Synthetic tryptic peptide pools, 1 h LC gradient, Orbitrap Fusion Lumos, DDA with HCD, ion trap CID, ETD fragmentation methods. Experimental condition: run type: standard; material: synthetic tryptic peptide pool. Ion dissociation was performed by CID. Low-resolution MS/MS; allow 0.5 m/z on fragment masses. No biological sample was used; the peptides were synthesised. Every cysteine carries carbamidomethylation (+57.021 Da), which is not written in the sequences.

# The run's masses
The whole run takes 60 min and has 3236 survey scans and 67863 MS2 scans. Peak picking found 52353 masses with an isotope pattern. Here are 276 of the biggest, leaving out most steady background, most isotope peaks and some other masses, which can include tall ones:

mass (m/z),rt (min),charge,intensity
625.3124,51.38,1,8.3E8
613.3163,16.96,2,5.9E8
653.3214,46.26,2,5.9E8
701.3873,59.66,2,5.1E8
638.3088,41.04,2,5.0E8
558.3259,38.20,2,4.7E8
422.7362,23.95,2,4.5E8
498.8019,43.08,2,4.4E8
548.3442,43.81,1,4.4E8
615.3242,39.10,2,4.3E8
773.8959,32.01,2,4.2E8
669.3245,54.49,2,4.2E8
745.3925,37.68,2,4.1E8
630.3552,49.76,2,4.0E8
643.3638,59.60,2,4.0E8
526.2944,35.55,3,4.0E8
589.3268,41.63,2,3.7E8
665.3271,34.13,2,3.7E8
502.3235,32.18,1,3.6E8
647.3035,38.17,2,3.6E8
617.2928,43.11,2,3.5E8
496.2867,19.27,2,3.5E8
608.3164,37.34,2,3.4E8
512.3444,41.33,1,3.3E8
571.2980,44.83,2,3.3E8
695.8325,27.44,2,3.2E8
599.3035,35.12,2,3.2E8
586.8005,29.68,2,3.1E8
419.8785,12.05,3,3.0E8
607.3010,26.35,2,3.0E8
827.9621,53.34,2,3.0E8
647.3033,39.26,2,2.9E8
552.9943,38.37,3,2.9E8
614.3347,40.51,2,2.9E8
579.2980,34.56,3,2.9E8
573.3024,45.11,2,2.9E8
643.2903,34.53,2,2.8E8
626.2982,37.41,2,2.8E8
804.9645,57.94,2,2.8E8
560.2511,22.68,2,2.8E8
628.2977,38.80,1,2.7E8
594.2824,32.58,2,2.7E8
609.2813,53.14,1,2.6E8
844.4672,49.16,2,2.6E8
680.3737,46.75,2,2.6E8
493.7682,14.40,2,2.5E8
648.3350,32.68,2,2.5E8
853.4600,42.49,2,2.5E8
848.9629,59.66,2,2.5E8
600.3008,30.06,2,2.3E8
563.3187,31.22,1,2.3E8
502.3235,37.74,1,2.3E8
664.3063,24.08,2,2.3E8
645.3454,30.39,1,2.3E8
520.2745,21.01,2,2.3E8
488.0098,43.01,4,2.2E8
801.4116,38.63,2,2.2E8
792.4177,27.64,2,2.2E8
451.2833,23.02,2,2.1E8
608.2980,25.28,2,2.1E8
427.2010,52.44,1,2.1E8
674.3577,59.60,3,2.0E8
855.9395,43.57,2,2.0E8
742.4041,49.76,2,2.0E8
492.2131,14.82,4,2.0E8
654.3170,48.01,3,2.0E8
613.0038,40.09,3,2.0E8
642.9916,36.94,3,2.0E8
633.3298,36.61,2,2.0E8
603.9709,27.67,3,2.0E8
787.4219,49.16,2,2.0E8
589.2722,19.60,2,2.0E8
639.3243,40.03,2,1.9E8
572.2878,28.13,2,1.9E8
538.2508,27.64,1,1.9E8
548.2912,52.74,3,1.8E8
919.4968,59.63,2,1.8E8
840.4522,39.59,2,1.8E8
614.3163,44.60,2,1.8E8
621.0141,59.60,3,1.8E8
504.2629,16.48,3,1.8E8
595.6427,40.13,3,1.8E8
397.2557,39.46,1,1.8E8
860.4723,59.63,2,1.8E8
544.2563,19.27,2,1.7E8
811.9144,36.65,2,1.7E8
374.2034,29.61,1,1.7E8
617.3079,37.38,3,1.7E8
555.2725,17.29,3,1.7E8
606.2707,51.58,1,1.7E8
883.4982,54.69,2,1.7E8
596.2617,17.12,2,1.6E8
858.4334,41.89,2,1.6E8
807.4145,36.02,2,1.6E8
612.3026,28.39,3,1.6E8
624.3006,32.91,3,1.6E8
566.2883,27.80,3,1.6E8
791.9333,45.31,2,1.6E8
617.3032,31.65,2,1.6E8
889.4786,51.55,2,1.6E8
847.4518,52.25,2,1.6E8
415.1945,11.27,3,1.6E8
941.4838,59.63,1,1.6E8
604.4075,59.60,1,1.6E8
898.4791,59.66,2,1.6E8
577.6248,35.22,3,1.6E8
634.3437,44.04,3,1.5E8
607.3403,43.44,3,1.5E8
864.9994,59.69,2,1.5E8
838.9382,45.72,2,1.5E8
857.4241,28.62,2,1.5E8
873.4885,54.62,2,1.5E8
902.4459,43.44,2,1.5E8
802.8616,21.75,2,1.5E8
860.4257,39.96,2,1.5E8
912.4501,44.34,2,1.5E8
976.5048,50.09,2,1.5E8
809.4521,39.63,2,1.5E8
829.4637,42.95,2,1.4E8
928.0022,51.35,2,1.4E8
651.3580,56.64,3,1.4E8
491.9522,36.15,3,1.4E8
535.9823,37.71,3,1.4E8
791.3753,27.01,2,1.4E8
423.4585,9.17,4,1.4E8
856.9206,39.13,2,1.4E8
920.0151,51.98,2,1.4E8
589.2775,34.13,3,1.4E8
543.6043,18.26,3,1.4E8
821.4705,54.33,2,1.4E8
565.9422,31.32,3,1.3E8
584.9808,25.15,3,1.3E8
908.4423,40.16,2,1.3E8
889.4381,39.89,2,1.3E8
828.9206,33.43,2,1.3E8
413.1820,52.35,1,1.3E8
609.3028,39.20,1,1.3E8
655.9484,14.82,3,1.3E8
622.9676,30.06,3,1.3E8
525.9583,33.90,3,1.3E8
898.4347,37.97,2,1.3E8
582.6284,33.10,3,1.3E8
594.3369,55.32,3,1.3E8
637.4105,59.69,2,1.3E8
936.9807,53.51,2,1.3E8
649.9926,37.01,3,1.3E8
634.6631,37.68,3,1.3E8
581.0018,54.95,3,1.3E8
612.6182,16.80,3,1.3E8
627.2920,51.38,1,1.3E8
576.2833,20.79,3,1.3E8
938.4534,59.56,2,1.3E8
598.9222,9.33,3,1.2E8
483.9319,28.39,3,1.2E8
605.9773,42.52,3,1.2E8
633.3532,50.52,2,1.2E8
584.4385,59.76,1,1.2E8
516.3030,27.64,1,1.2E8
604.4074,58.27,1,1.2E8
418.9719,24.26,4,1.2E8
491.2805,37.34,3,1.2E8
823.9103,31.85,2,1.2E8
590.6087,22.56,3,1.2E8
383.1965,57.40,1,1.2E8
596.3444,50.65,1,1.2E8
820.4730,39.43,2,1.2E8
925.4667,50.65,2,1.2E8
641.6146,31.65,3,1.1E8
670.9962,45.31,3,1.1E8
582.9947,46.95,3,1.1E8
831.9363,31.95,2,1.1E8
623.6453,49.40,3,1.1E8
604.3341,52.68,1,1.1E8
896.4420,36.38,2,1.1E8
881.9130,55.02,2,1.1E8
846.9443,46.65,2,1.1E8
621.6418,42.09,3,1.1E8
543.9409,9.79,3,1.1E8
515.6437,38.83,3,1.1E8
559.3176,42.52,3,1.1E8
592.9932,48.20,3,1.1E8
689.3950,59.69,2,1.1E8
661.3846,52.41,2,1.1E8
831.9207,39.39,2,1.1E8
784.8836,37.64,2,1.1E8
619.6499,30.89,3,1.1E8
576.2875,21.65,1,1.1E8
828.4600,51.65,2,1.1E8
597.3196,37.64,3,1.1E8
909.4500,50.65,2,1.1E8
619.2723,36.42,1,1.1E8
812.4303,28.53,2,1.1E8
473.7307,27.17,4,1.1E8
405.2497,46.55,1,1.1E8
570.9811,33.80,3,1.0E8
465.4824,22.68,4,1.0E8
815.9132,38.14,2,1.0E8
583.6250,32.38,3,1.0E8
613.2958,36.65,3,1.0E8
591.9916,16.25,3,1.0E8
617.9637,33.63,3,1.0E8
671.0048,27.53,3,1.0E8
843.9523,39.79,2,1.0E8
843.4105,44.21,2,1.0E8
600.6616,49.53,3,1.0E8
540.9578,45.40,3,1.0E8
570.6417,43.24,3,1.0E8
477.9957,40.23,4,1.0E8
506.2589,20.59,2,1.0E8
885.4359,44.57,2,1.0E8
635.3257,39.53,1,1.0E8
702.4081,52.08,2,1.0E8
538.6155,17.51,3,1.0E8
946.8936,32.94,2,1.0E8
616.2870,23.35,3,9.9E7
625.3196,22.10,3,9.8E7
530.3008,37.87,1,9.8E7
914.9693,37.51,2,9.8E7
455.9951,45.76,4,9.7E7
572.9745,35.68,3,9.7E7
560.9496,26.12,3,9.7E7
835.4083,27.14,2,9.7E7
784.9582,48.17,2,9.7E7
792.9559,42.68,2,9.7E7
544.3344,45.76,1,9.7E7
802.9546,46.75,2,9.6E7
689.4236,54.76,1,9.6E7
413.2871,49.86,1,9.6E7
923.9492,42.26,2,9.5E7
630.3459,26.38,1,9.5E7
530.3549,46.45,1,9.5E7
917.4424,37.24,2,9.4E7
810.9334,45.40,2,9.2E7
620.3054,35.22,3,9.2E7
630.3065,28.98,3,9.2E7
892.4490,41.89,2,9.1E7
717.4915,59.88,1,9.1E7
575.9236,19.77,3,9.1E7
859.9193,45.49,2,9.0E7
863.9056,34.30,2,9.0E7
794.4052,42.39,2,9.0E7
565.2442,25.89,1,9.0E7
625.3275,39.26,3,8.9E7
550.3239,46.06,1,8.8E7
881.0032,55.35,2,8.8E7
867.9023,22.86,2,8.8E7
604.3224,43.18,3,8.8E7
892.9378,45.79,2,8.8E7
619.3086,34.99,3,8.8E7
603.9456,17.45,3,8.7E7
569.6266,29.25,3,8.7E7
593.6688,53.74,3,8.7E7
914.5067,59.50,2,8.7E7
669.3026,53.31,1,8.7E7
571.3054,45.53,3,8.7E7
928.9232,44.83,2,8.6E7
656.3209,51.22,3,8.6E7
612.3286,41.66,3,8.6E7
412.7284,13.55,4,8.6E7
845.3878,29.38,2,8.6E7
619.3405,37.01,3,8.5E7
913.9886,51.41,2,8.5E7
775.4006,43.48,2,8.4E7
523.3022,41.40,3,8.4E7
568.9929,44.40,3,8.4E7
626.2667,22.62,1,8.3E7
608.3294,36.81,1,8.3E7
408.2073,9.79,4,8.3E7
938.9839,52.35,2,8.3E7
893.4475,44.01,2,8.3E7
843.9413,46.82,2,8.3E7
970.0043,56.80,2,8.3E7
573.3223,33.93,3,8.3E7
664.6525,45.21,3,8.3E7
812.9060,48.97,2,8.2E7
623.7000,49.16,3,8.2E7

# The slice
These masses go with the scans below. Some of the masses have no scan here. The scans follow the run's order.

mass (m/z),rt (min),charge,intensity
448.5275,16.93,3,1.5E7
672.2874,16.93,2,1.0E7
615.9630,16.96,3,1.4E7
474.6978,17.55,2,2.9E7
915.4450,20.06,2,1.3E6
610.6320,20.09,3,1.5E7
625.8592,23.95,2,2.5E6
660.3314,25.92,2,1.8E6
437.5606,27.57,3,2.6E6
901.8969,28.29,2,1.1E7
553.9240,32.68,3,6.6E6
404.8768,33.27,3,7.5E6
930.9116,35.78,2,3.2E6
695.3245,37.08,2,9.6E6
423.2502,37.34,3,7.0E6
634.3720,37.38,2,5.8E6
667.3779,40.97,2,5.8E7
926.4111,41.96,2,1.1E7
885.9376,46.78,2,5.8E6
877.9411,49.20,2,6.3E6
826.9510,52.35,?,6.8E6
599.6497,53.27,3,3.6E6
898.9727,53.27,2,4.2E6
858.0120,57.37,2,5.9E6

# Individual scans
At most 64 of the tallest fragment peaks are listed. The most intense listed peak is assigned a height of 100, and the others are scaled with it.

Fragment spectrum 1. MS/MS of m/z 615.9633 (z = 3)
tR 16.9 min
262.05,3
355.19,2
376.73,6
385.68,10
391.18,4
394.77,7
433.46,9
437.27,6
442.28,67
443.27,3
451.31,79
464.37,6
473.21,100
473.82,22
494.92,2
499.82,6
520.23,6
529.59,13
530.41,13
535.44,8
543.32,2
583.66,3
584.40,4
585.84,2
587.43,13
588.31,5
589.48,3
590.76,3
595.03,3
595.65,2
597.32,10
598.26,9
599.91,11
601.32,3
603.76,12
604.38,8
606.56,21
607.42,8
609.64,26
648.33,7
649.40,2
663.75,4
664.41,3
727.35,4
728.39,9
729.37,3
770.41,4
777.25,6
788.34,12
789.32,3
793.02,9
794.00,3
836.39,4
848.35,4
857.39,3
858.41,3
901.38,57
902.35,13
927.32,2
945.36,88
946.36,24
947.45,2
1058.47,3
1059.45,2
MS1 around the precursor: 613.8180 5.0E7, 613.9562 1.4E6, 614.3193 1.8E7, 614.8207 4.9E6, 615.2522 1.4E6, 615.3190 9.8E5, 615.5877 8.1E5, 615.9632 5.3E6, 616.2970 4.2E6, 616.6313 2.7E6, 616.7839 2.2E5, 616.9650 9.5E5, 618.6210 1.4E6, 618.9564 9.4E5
Candidates, best first:
  RPM[+15.9949]GQTTLPAEQEESR	confident
Peak assignments:
  262.05 y2
  391.18 y3
  442.28 b8-H2O++
  451.31 b8++
  473.21 y8++
  499.82 b9++
  520.23 y4
  529.59 y9++
  535.44 b10++
  599.91 b11++
  648.33 y5
  649.40 y5 M+1
  663.75 b12++
  728.39 b13++
  770.41 b7-H2O
  777.25 y6
  788.34 b7
  789.32 b7 M+1
  793.02 b14++
  848.35 y7
  901.38 b8
  902.35 b8 M+1
  945.36 y8
  946.36 y8 M+1
  1058.47 y9
  1059.45 y9 M+1

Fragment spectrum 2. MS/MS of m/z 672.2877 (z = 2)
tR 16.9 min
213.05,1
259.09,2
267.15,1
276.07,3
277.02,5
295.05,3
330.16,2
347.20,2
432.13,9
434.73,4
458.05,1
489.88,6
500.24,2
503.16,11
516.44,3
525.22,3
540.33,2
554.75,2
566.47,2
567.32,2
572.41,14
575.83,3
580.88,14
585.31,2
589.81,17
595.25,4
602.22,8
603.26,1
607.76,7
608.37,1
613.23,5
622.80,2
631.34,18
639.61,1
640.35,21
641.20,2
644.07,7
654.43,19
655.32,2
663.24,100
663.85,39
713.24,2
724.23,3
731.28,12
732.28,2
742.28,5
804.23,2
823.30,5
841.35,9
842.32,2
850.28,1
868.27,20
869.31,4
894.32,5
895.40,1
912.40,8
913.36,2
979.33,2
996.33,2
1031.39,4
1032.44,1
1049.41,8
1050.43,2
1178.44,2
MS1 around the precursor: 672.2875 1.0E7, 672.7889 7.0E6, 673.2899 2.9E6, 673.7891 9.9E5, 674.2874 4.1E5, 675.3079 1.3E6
Candidates, best first:
  EAFQHEVAHEM[+15.9949]	confident
Peak assignments:
  277.02 y2-H2O
  295.05 y2
  432.13 y3
  434.73 y7++
  503.16 y4
  525.22 b9++
  572.41 y9++
  580.88 b10-H2O++
  589.81 b10++
  595.25 b5-H2O
  602.22 y5
  603.26 y5 M+1
  607.76 y10++
  613.23 b5
  663.24 p-H2O++
  713.24 y6-H2O
  724.23 b6-H2O
  731.28 y6
  732.28 y6 M+1
  742.28 b6
  823.30 b7-H2O
  841.35 b7
  842.32 b7 M+1
  868.27 y7
  869.31 y7 M+1
  894.32 b8-H2O
  912.40 b8
  913.36 b8 M+1
  979.33 y8-NH3
  1031.39 b9-H2O
  1049.41 b9
  1050.43 b9 M+1

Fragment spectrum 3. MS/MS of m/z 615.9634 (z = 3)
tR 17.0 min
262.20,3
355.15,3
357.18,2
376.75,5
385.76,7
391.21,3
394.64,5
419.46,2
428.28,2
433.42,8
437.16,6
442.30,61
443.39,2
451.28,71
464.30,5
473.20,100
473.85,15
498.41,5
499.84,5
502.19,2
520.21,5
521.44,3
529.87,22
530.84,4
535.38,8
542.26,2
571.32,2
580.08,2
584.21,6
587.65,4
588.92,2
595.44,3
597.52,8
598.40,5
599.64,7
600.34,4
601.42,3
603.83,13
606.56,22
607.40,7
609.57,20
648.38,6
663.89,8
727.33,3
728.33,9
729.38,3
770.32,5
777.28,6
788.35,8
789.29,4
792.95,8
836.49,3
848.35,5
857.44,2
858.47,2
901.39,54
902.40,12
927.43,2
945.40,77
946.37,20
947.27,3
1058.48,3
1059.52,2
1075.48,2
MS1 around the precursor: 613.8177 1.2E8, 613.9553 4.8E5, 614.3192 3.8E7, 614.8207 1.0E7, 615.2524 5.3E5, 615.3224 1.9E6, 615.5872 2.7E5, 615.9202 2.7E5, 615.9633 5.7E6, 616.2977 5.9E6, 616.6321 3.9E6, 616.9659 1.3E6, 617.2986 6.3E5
The same precursor as scan 1 and at about the same time. Shared peaks include that scan's y4, y5, y6, y7, y8, y8++, y9 and y9++.
Candidates, best first:
  RPM[+15.9949]GQTTLPAEQEESR	confident
Peak assignments:
  262.20 y2
  391.21 y3
  442.30 b8-H2O++
  451.28 b8++
  473.20 y8++
  499.84 b9++
  502.19 y4-H2O
  520.21 y4
  529.87 y9++
  535.38 b10++
  648.38 y5
  663.89 b12++
  728.33 b13++
  770.32 b7-H2O
  777.28 y6
  788.35 b7
  789.29 b7 M+1
  792.95 b14++
  848.35 y7
  901.39 b8
  902.40 b8 M+1
  945.40 y8
  946.37 y8 M+1
  1058.48 y9
  1059.52 y9 M+1

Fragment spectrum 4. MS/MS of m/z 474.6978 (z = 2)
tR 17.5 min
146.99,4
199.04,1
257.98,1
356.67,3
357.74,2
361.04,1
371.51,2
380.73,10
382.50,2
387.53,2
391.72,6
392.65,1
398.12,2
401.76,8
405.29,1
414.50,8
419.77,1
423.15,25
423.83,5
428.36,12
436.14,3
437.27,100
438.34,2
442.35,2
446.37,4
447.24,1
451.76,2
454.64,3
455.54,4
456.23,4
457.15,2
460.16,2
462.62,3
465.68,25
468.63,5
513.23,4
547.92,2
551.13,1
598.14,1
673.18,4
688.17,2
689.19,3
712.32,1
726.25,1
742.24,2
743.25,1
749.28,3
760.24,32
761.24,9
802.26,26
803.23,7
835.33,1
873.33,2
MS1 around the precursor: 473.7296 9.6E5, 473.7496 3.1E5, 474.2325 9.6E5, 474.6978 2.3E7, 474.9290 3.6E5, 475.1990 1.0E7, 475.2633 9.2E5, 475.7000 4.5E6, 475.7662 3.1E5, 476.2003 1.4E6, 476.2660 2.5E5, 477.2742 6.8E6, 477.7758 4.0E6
Candidates, best first:
  IFHDCEAG	confident
Peak assignments:
  146.99 y2
  398.12 b3
  428.36 b7-H2O++
  436.14 y4
  437.27 b7++
  465.68 p-H2O++
  513.23 b4
  673.18 b5
  802.26 b6
  803.23 b6 M+1
  873.33 b7

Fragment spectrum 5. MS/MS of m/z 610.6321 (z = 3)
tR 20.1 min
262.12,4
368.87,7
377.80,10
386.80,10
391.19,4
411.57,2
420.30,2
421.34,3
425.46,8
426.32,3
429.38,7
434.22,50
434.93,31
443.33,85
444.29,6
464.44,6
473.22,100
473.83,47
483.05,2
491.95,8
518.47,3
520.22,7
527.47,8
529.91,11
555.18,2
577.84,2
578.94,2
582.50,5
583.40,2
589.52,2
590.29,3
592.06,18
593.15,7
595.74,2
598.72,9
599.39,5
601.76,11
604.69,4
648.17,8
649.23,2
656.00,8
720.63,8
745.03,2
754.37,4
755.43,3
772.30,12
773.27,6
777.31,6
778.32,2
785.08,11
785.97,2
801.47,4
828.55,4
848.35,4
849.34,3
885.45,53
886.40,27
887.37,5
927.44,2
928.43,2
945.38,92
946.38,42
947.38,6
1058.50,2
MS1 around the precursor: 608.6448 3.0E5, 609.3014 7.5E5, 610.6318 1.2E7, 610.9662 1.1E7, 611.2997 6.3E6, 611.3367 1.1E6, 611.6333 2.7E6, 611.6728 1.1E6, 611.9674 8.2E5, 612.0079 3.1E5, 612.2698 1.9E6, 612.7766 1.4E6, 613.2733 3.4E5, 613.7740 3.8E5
Relative to scan 1, the neutral mass is about 15.99 Da lighter. Recurring here: scan 1's y4, y5, y6, y7, y8, y8++, y9 and y9++. Moved by the same mass, divided by the ion's charge: that scan's b7 to 772.30, b8 to 885.45, b8++ to 443.33, b9++ to 491.95, b10++ to 527.47.
Candidates, best first:
  RPMGQTTLPAEQEESR	confident
Peak assignments:
  262.12 y2
  377.80 b7-H2O++
  386.80 b7++
  391.19 y3
  434.22 b8-H2O++
  443.33 b8++
  473.22 y8++
  491.95 b9++
  520.22 y4
  527.47 b10++
  529.91 y9++
  592.06 b11++
  648.17 y5
  649.23 y5 M+1
  656.00 b12++
  720.63 b13++
  754.37 b7-H2O
  772.30 b7
  773.27 b7 M+1
  777.31 y6
  778.32 y6 M+1
  785.08 b14++
  848.35 y7
  849.34 y7 M+1
  885.45 b8
  886.40 b8 M+1
  945.38 y8
  946.38 y8 M+1
  1058.50 y9

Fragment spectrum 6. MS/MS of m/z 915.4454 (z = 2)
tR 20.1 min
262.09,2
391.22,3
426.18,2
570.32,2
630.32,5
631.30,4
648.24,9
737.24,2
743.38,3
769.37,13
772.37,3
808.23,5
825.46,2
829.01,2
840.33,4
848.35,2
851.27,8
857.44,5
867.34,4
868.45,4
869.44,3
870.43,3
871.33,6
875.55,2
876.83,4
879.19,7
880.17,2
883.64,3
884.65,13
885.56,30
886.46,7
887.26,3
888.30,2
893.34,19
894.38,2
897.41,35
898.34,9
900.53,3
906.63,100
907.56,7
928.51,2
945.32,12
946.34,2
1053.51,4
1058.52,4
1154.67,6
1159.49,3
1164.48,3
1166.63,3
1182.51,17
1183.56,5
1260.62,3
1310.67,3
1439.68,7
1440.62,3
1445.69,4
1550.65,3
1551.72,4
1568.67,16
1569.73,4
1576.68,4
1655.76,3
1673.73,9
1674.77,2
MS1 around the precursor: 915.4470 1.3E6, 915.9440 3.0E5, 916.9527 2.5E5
Same neutral mass as scan 5, in a different charge state and at about the same time. Recurring here: that scan's b7, b8, y2, y3, y5, y7, y8 and y9.
Candidates, best first:
  RPMGQTTLPAEQEESR	confident
Peak assignments:
  262.09 y2
  391.22 y3
  570.32 b5
  630.32 y5-H2O
  648.24 y5
  772.37 b7
  848.35 y7
  857.44 a8
  867.34 b8-H2O
  868.45 b8-NH3
  885.56 b8
  886.46 b8 M+1
  906.63 p-H2O++
  945.32 y8
  946.34 y8 M+1
  1053.51 b10
  1058.52 y9
  1159.49 y10
  1164.48 b11-H2O
  1182.51 b11
  1183.56 b11 M+1
  1260.62 y11
  1310.67 b12
  1439.68 b13
  1440.62 b13 M+1
  1445.69 y13
  1550.65 b14-H2O
  1551.72 b14-NH3
  1568.67 b14
  1569.73 b14 M+1
  1576.68 y14
  1673.73 y15
  1674.77 y15 M+1

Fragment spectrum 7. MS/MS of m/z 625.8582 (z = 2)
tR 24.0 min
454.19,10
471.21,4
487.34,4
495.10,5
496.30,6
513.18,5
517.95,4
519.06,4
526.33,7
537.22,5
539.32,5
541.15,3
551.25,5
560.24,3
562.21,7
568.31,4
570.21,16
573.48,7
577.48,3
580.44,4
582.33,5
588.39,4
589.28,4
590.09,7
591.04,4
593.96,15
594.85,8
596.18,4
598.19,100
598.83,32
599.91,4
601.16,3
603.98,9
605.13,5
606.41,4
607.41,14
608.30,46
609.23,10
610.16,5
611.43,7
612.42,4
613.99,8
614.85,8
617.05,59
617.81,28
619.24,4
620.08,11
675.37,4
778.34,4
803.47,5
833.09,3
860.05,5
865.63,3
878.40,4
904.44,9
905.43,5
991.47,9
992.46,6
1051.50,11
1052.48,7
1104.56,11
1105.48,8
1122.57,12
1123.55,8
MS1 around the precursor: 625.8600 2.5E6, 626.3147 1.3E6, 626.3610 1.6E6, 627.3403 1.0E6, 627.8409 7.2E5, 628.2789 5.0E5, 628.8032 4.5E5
Candidates, best first:
  KAFTQSTNLIK	confident
Peak assignments:
  487.34 y4
  588.39 y5
  617.05 p-H2O++
  675.37 y6
  803.47 y7
  878.40 b8
  904.44 y8
  905.43 y8 M+1
  991.47 b9
  992.46 b9 M+1
  1051.50 y9
  1052.48 y9 M+1
  1104.56 b10
  1105.48 b10 M+1
  1122.57 y10
  1123.55 y10 M+1

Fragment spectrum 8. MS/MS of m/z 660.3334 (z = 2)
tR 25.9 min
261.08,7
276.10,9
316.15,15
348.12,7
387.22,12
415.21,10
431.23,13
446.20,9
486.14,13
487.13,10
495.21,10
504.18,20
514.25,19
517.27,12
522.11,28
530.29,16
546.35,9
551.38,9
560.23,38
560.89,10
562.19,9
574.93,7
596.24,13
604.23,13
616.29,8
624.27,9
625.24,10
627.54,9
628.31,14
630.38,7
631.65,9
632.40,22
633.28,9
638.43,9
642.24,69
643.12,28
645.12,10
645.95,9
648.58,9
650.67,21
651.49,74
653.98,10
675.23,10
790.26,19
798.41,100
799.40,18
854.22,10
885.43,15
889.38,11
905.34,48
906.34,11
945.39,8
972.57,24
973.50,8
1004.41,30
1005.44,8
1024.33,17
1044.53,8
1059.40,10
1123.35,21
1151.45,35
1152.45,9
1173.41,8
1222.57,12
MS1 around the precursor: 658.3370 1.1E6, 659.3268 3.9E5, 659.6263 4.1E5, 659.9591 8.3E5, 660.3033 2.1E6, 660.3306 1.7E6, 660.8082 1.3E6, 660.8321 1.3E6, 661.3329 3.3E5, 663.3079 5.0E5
Candidates, best first:
  AEM[+15.9949]SSPALAAVEK	probable
Peak assignments:
  276.10 y2
  348.12 b3
  446.20 y4
  504.18 b5-H2O
  517.27 y5
  522.11 b5
  560.23 y11++
  630.38 y6
  651.49 p-H2O++
  798.41 y8
  799.40 y8 M+1
  885.43 y9
  945.39 b10
  972.57 y10
  973.50 y10 M+1
  1044.53 b11
  1173.41 b12

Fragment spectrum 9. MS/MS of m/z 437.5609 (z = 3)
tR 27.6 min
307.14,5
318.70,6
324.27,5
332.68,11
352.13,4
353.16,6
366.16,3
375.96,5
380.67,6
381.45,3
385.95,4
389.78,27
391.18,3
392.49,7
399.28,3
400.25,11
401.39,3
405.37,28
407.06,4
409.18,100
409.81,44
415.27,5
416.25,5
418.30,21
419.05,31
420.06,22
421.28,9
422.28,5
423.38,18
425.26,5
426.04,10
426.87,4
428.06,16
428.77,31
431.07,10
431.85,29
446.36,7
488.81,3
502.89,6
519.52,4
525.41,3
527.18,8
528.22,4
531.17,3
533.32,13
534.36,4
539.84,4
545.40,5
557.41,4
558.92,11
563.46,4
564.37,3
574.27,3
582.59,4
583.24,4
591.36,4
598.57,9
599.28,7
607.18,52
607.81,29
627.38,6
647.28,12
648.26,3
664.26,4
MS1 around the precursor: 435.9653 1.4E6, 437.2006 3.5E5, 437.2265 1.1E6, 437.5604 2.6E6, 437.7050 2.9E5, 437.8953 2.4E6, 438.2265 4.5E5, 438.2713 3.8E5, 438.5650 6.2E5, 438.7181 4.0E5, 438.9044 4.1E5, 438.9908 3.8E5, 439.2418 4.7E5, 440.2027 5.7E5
Candidates, best first:
  PPGFQHNLLCK	confident
Peak assignments:
  307.14 y2
  332.68 b6++
  389.78 b7++
  405.37 y10+++
  431.85 p-H2O+++
  527.18 b5
  528.22 b5 M+1
  533.32 y4
  534.36 y4 M+1
  558.92 y9++
  607.18 y10++
  647.28 y5
  648.26 y5 M+1
  664.26 b6

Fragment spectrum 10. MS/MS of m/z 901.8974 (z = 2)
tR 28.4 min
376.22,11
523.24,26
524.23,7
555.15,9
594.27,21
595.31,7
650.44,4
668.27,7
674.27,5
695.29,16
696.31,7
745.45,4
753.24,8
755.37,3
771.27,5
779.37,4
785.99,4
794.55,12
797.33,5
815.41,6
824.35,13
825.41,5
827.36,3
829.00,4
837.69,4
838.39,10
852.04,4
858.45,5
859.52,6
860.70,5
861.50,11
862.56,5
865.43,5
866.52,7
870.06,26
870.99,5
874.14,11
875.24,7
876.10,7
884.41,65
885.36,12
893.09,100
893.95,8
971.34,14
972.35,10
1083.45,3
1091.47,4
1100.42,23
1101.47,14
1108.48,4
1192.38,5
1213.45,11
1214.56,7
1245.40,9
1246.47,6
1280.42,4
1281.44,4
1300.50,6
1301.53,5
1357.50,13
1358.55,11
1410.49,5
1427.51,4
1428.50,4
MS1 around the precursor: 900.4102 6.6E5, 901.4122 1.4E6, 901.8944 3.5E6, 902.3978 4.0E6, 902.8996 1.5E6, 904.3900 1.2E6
Candidates, best first:
  QSTEGSLEM[+15.9949]ETAFNSR	confident
Peak assignments:
  376.22 y3
  523.24 y4
  524.23 y4 M+1
  594.27 y5
  595.31 y5 M+1
  695.29 y6
  696.31 y6 M+1
  794.55 y14++
  824.35 y7
  825.41 y7 M+1
  893.09 p-H2O++
  971.34 y8
  972.35 y8 M+1
  1083.45 y9-NH3
  1091.47 b10-NH3
  1100.42 y9
  1101.47 y9 M+1
  1108.48 b10
  1192.38 b11-NH3
  1213.45 y10
  1214.56 y10 M+1
  1280.42 b12
  1281.44 b12 M+1
  1300.50 y11
  1301.53 y11 M+1
  1357.50 y12
  1358.55 y12 M+1
  1410.49 b13-NH3
  1427.51 b13
  1428.50 b13 M+1

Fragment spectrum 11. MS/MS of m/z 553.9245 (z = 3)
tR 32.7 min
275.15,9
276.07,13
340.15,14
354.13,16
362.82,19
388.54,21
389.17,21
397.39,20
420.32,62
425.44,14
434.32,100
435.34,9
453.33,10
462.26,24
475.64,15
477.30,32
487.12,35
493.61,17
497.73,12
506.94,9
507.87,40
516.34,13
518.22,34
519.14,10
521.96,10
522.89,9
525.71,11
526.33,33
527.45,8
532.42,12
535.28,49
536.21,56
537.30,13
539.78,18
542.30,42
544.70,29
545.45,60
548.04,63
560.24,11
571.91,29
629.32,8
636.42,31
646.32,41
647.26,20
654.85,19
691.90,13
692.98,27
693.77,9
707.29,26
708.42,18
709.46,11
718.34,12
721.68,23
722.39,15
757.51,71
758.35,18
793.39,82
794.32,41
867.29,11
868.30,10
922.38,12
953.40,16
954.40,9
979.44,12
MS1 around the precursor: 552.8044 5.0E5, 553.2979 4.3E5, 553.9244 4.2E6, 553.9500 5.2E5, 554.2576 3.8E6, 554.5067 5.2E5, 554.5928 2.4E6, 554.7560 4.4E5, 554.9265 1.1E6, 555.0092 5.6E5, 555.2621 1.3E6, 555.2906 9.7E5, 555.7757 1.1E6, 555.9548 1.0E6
Candidates, best first:
  HHIGDFCFQEIEK	confident
Peak assignments:
  275.15 b2
  276.07 y2
  354.13 b6++
  389.17 y3
  397.39 y6++
  434.32 b7++
  477.30 y7++
  507.87 b8++
  518.22 y4
  519.14 y4 M+1
  548.04 p-H2O+++
  560.24 b5
  571.91 b9++
  629.32 y5-NH3
  636.42 b10++
  646.32 y5
  647.26 y5 M+1
  692.98 b11++
  707.29 b6
  757.51 b12++
  793.39 y6
  794.32 y6 M+1
  867.29 b7
  953.40 y7
  954.40 y7 M+1

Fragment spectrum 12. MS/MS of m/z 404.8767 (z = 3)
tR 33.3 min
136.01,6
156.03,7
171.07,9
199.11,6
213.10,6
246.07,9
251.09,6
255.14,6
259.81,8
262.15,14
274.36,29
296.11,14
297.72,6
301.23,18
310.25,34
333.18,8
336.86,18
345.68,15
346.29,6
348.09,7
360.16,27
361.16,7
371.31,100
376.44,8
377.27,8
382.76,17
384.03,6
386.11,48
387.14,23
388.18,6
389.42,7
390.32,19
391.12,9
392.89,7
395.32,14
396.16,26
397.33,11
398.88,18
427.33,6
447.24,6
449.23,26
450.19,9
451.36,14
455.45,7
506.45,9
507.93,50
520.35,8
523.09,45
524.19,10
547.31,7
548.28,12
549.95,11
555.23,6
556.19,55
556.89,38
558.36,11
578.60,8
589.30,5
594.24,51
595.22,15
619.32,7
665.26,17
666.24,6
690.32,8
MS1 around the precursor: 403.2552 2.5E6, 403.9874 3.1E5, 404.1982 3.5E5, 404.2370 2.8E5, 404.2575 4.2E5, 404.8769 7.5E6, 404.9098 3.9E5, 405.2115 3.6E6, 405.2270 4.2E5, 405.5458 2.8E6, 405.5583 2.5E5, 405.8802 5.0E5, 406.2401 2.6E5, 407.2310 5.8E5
Candidates, best first:
  TPLHVAAYFGH	confident
Peak assignments:
  136.01 Y immonium
  156.03 y1
  171.07 a2
  199.11 b2
  213.10 y2
  262.15 y4++
  297.72 y5++
  301.23 b6-H2O++ or y8+++
  310.25 b6++
  333.18 y6++
  336.86 b7-H2O++
  345.68 b7++
  360.16 y3
  361.16 y3 M+1
  371.31 y10+++
  382.76 y7++
  398.88 p-H2O+++
  427.33 b8++
  449.23 b4
  450.19 b4 M+1
  451.36 y8++
  507.93 y9++
  523.09 y4
  524.19 y4 M+1
  548.28 b5
  556.19 y10++
  594.24 y5
  595.22 y5 M+1
  619.32 b6
  665.26 y6
  666.24 y6 M+1
  690.32 b7

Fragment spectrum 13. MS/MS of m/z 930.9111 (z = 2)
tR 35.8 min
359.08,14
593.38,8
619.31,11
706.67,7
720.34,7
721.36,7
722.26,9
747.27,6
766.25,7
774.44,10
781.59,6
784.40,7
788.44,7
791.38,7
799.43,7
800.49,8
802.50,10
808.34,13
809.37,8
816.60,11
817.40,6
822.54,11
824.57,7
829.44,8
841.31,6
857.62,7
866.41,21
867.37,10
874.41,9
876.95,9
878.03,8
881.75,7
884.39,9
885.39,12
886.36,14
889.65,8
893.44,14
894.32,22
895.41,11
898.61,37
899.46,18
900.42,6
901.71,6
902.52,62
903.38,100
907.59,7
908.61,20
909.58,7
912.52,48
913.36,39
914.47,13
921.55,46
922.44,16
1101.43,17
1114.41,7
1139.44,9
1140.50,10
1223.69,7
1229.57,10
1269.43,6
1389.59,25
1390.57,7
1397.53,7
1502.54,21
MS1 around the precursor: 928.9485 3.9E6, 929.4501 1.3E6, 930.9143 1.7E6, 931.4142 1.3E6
Candidates, best first:
  NMILCQTDYEEGLM[+15.9949]K	confident
Peak assignments:
  359.08 b3
  593.38 y5
  722.26 y6
  799.43 y13-H2O++
  808.34 y13++
  885.39 y7
  921.55 p-H2O++
  1101.43 y9
  1139.44 b9
  1229.57 y10
  1389.59 y11
  1390.57 y11 M+1
  1397.53 b11
  1502.54 y12

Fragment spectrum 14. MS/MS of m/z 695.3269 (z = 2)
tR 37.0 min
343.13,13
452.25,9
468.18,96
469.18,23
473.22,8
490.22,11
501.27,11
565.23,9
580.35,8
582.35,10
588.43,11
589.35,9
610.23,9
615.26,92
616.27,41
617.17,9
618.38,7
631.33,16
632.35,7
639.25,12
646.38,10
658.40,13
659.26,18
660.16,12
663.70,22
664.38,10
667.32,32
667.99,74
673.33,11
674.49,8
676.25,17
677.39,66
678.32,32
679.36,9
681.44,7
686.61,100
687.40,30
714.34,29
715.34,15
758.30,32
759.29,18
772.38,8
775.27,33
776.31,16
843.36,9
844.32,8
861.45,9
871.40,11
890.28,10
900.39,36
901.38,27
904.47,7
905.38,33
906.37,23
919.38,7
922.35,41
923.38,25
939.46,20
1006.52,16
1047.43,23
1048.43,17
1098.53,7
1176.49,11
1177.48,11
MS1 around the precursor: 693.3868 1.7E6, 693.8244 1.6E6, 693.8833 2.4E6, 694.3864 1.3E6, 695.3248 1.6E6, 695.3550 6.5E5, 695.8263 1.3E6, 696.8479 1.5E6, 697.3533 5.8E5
Candidates, best first:
  VNEFGEVFPQSH	confident
Peak assignments:
  343.13 b3
  468.18 y4
  469.18 y4 M+1
  473.22 b4-NH3
  490.22 b4
  615.26 y5
  616.27 y5 M+1
  659.26 b6-NH3
  676.25 b6
  686.61 p-H2O++
  714.34 y6
  715.34 y6 M+1
  758.30 b7-NH3
  759.29 b7-NH3 M+1
  775.27 b7
  776.31 b7 M+1
  843.36 y7
  900.39 y8
  904.47 b8-H2O
  905.38 b8-NH3
  906.37 b8-NH3 M+1
  922.35 b8
  923.38 b8 M+1
  1047.43 y9
  1048.43 y9 M+1
  1176.49 y10

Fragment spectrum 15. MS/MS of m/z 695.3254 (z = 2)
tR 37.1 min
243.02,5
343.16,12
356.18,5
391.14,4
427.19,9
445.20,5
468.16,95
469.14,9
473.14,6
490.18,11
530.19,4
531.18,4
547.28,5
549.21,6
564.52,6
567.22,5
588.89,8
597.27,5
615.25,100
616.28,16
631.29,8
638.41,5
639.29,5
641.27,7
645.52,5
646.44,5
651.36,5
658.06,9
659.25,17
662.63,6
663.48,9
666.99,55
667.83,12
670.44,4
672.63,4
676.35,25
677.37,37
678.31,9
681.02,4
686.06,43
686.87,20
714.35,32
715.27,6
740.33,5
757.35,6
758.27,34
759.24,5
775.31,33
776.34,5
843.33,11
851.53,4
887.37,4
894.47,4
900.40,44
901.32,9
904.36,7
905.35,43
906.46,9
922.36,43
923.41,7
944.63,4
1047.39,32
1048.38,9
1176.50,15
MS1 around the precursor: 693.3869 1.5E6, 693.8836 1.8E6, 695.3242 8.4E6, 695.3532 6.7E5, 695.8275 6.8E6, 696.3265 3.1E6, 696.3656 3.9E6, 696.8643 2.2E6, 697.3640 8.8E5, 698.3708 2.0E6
Same precursor as scan 14 and at about the same time. Shared peaks include scan 14's b8, y4, y5, y6, y7, y8, y9 and y10.
Candidates, best first:
  VNEFGEVFPQSH	confident
Peak assignments:
  243.02 y2
  343.16 b3
  468.16 y4
  469.14 y4 M+1
  473.14 b4-NH3
  490.18 b4
  530.19 b5-NH3
  547.28 b5
  588.89 y10++
  597.27 y5-H2O
  615.25 y5
  616.28 y5 M+1
  659.25 b6-NH3
  676.35 b6
  686.06 p-H2O++
  714.35 y6
  715.27 y6 M+1
  757.35 b7-H2O
  758.27 b7-NH3
  759.24 b7-NH3 M+1
  775.31 b7
  776.34 b7 M+1
  843.33 y7
  894.47 a8
  900.40 y8
  901.32 y8 M+1
  904.36 b8-H2O
  905.35 b8-NH3
  906.46 b8-NH3 M+1
  922.36 b8
  923.41 b8 M+1
  1047.39 y9
  1048.38 y9 M+1
  1176.50 y10

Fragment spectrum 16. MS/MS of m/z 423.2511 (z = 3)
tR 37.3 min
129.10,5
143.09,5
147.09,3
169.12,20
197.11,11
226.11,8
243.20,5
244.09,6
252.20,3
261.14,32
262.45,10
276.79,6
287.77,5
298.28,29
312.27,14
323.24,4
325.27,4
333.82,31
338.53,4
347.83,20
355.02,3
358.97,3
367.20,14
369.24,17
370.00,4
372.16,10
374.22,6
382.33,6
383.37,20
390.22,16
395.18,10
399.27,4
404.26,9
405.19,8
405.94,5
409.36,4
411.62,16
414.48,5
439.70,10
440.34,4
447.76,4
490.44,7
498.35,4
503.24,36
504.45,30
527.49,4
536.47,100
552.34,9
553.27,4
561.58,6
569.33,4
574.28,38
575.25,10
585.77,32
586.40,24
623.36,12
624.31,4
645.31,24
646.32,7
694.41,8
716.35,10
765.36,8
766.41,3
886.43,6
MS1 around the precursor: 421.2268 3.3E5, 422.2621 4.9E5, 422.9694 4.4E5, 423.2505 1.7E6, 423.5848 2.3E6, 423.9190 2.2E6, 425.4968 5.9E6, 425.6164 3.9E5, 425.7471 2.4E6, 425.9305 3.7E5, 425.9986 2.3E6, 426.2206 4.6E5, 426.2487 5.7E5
Candidates, best first:
  PVGKGLAAALENK	confident
Peak assignments:
  129.10 y1-H2O
  147.09 y1
  169.12 a2
  197.11 b2
  226.11 a3
  244.09 y2-NH3
  252.20 y4++
  261.14 y2
  276.79 b6++
  312.27 b7++
  323.24 y6++
  347.83 b8++
  372.16 y3-H2O
  382.33 b4
  383.37 b9++
  390.22 y3
  439.70 b10++
  503.24 y4
  536.47 y11++
  552.34 b6
  553.27 b6 M+1
  574.28 y5
  575.25 y5 M+1
  585.77 y12++
  623.36 b7
  624.31 b7 M+1
  645.31 y6
  646.32 y6 M+1
  694.41 b8
  716.35 y7
  765.36 b9
  766.41 b9 M+1
  886.43 y9

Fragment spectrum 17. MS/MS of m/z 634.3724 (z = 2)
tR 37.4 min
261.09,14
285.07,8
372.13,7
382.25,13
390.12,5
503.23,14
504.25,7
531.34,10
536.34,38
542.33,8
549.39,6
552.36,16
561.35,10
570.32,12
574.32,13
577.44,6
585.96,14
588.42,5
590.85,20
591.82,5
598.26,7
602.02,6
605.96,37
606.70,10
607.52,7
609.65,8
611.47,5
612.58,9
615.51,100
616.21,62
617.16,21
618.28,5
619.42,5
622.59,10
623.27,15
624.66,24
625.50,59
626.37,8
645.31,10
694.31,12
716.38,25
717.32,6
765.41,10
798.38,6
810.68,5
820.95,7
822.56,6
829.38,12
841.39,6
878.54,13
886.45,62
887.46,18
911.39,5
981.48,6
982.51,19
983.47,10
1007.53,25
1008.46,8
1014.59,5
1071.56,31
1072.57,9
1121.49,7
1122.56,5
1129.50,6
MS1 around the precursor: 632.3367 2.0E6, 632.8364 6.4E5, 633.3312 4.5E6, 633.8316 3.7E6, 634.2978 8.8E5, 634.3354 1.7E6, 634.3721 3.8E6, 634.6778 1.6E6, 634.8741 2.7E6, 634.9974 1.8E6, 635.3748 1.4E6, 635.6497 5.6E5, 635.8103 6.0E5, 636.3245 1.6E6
The same neutral mass as scan 16, at another charge and at about the same time. The peaks in common include scan 16's y3, y4, y5, y6, y7, y9, y11++ and y12++.
Candidates, best first:
  PVGKGLAAALENK	confident
Peak assignments:
  261.09 y2
  372.13 y3-H2O
  382.25 b4
  390.12 y3
  503.23 y4
  536.34 y11++
  552.36 b6
  561.35 b12++
  574.32 y5
  585.96 y12++
  623.27 b7
  625.50 p-H2O++
  645.31 y6
  694.31 b8
  716.38 y7
  717.32 y7 M+1
  765.41 b9
  829.38 y8
  878.54 b10
  886.45 y9
  887.46 y9 M+1
  1007.53 b11
  1008.46 b11 M+1
  1014.59 y10
  1071.56 y11
  1072.57 y11 M+1
  1121.49 b12
  1122.56 b12 M+1

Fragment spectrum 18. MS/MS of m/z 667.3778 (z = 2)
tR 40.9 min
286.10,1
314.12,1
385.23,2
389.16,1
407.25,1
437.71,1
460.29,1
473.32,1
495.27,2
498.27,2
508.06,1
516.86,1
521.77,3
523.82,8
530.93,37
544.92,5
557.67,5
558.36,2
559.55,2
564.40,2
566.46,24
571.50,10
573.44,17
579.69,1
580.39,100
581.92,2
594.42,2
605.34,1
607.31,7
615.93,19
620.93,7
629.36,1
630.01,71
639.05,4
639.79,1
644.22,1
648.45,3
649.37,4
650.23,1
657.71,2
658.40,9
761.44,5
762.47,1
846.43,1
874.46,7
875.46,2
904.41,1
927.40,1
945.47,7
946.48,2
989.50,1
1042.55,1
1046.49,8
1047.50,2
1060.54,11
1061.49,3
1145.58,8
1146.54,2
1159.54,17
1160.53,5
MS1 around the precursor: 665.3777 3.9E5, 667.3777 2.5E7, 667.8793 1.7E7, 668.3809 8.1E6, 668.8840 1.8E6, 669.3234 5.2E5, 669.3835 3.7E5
Candidates, best first:
  VGIHTGPVLADVVG	confident
Peak assignments:
  523.82 y11-H2O++
  530.93 b11++
  571.50 b12-H2O++
  573.44 y6
  580.39 b12++ or y12-H2O++
  630.01 b13++
  658.40 p-H2O++
  761.44 b8
  762.47 b8 M+1
  874.46 b9
  875.46 b9 M+1
  945.47 b10
  946.48 b10 M+1
  1046.49 y11-H2O
  1047.50 y11-H2O M+1
  1060.54 b11
  1061.49 b11 M+1
  1159.54 b12
  1160.53 b12 M+1

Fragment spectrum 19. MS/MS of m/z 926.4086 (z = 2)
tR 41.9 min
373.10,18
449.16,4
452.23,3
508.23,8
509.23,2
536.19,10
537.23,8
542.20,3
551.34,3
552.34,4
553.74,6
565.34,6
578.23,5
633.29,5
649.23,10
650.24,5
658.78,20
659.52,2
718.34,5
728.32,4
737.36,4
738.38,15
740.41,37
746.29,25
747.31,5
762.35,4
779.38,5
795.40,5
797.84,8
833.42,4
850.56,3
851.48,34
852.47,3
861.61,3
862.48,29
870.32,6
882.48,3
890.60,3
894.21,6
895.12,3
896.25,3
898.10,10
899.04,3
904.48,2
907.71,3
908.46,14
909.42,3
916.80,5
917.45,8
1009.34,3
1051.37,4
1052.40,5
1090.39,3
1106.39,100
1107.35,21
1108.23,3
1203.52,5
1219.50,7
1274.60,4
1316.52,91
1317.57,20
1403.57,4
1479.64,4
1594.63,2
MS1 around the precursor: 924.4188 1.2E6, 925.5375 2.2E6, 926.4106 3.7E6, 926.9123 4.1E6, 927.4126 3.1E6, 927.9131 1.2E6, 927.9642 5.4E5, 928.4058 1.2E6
Candidates, best first:
  AWDYPLPSCIAECGGR	confident
Peak assignments:
  373.10 b3
  449.16 y4
  508.23 a4
  536.19 b4
  553.74 y10++
  578.23 y5
  633.29 b5
  649.23 y6
  650.24 y6 M+1
  658.78 y12++
  718.34 a6
  728.32 b6-H2O
  740.41 y13++
  746.29 b6
  747.31 b6 M+1
  762.35 y7
  797.84 y14++
  917.45 p-H2O++
  1009.34 y9
  1090.39 b9
  1106.39 y10
  1107.35 y10 M+1
  1203.52 b10
  1219.50 y11
  1274.60 b11
  1316.52 y12
  1317.57 y12 M+1
  1403.57 b12
  1479.64 y13
  1594.63 y14

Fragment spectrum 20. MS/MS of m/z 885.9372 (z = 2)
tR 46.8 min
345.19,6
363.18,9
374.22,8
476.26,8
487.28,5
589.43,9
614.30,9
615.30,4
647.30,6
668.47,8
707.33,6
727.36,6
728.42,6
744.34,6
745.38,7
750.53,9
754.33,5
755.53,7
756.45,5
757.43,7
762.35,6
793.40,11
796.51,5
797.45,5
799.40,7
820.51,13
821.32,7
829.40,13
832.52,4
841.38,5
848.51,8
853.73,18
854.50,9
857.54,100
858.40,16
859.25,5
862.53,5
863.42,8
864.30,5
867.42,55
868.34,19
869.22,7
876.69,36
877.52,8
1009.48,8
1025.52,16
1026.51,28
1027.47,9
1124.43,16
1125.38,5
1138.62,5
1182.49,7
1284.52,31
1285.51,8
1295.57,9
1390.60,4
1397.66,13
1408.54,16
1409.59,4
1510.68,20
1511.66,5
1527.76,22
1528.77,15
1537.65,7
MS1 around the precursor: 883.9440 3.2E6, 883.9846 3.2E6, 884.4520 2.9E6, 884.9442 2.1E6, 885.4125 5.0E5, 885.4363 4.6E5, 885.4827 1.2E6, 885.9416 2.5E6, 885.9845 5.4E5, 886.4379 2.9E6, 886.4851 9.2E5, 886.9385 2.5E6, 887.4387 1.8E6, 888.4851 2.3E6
Candidates, best first:
  LM[+15.9949]LLCDESGFLIESK	confident
Peak assignments:
  345.19 y3-H2O
  363.18 y3
  374.22 b3
  476.26 y4
  487.28 b4
  589.43 y5
  647.30 b5
  744.34 b6-H2O
  762.35 b6
  793.40 y7
  820.51 y14-H2O++
  829.40 y14++
  862.53 y8-H2O
  863.42 y8-NH3
  864.30 y8-NH3 M+1
  876.69 p-H2O++
  1009.48 y9
  1124.43 y10
  1125.38 y10 M+1
  1182.49 b10
  1284.52 y11
  1285.51 y11 M+1
  1295.57 b11
  1390.60 b12-H2O
  1397.66 y12
  1408.54 b12
  1409.59 b12 M+1
  1510.68 y13
  1511.66 y13 M+1
  1537.65 b13

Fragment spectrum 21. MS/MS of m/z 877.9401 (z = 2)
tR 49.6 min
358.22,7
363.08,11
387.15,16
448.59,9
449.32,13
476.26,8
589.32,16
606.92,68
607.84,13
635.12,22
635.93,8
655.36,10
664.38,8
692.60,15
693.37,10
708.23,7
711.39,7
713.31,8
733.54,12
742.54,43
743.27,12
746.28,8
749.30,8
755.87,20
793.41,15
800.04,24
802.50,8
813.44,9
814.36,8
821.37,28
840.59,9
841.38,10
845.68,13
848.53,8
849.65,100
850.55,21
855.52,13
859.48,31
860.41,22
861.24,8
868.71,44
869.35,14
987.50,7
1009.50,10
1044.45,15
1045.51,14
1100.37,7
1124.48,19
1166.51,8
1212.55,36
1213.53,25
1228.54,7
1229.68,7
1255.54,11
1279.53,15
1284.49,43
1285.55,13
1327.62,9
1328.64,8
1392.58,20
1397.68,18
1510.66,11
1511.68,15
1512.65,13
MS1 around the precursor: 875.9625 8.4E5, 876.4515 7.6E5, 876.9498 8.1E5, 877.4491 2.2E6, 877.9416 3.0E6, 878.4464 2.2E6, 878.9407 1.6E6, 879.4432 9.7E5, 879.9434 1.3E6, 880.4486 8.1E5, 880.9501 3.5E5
Against scan 20, the neutral mass is about 15.99 Da lighter. Shared peaks include that scan's y4, y5, y7, y9, y10, y11, y12 and y13. Moved by the same mass: that scan's b3 to 358.22, b6 to 746.28, b10 to 1166.51, b11 to 1279.53, b12 to 1392.58.
Candidates, best first:
  LMLLCDESGFLIESK	confident
Peak assignments:
  358.22 b3
  363.08 y3
  476.26 y4
  589.32 y5
  746.28 b6
  755.87 y13++
  793.41 y7
  821.37 y14++
  868.71 p-H2O++
  1009.50 y9
  1124.48 y10
  1166.51 b10
  1279.53 b11
  1284.49 y11
  1285.55 y11 M+1
  1392.58 b12
  1397.68 y12
  1510.66 y13

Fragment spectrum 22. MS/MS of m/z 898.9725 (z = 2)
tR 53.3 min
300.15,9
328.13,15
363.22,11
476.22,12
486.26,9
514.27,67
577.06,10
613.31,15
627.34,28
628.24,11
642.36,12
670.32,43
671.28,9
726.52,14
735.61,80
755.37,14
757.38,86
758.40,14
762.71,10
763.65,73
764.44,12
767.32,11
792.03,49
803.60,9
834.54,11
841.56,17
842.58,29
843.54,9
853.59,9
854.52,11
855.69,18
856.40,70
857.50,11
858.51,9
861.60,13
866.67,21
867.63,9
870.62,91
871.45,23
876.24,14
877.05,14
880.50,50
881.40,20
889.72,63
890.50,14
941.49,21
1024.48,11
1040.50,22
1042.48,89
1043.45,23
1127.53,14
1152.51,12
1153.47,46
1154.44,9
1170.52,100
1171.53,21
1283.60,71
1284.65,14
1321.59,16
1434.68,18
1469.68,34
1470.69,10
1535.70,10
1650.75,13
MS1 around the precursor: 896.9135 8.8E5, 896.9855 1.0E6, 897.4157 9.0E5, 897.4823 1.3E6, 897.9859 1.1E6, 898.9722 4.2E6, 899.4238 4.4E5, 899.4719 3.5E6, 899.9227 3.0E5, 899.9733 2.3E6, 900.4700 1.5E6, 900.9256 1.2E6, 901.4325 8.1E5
Candidates, best first:
  DVIWIQWVSGHLTDK	confident
Peak assignments:
  300.15 a3
  328.13 b3
  363.22 y3
  476.22 y4
  486.26 a4
  514.27 b4
  613.31 y5
  627.34 b5
  628.24 b5 M+1
  642.36 y11++
  670.32 y6
  671.28 y6 M+1
  726.52 y12-H2O++
  735.61 y12++
  755.37 b6
  757.38 y7
  758.40 y7 M+1
  792.03 y13++
  841.56 y14++
  856.40 y8
  857.50 y8 M+1
  889.72 p-H2O++
  941.49 b7
  1024.48 y9-H2O
  1040.50 b8
  1042.48 y9
  1043.45 y9 M+1
  1127.53 b9
  1152.51 y10-H2O
  1170.52 y10
  1171.53 y10 M+1
  1283.60 y11
  1284.65 y11 M+1
  1321.59 b11
  1434.68 b12
  1469.68 y12
  1470.69 y12 M+1
  1535.70 b13
  1650.75 b14

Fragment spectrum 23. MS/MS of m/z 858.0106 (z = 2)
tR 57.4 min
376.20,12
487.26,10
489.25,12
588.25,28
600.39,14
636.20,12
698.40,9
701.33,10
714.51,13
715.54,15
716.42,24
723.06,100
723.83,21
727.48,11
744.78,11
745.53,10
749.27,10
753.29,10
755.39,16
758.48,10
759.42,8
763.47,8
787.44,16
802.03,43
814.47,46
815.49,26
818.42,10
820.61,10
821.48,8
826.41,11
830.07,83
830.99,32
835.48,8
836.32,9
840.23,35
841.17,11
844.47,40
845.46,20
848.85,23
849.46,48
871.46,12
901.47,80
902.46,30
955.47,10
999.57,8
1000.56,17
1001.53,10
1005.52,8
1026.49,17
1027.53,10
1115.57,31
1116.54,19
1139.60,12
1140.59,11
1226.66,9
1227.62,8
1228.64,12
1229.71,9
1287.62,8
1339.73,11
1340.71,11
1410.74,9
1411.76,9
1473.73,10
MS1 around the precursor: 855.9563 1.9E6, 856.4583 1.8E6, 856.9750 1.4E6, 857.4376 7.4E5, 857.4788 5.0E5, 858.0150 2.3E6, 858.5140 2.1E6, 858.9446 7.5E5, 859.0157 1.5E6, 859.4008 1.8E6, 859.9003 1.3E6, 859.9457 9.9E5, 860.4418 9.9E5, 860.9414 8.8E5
Candidates, best first:
  ILFLLDVGGAQVLATGK	confident
Peak assignments:
  376.20 y4
  487.26 b4
  489.25 y5
  588.25 y6
  600.39 b5
  698.40 y7-H2O or b6-NH3
  715.54 b6
  716.42 y7
  787.44 y8
  814.47 b7
  815.49 b7 M+1
  826.41 y9-H2O
  844.47 y9
  845.46 y9 M+1
  849.46 p-H2O++
  871.46 b8
  901.47 y10
  902.46 y10 M+1
  999.57 b10
  1000.56 y11
  1001.53 y11 M+1
  1115.57 y12
  1116.54 y12 M+1
  1226.66 b12
  1227.62 b12 M+1
  1228.64 y13
  1229.71 y13 M+1
  1339.73 b13
  1340.71 b13 M+1
  1410.74 b14
  1411.76 b14 M+1

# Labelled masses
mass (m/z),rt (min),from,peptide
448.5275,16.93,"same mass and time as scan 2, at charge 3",EAFQHEVAHEM[+15.9949]
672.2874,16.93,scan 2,EAFQHEVAHEM[+15.9949]
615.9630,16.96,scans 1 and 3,RPM[+15.9949]GQTTLPAEQEESR
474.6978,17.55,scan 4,IFHDCEAG
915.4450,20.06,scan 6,RPMGQTTLPAEQEESR
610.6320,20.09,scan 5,RPMGQTTLPAEQEESR
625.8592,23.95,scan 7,KAFTQSTNLIK
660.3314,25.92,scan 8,AEM[+15.9949]SSPALAAVEK
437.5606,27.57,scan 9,PPGFQHNLLCK
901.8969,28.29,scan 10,QSTEGSLEM[+15.9949]ETAFNSR
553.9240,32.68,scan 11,HHIGDFCFQEIEK
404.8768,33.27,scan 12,TPLHVAAYFGH
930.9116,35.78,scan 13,NMILCQTDYEEGLM[+15.9949]K
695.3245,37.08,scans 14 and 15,VNEFGEVFPQSH
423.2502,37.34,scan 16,PVGKGLAAALENK
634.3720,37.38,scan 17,PVGKGLAAALENK
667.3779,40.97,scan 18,VGIHTGPVLADVVG
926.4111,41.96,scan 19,AWDYPLPSCIAECGGR
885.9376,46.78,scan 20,LM[+15.9949]LLCDESGFLIESK
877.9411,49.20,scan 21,LMLLCDESGFLIESK
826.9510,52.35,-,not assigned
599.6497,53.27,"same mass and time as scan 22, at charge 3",DVIWIQWVSGHLTDK
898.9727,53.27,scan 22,DVIWIQWVSGHLTDK
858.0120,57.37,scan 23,ILFLLDVGGAQVLATGK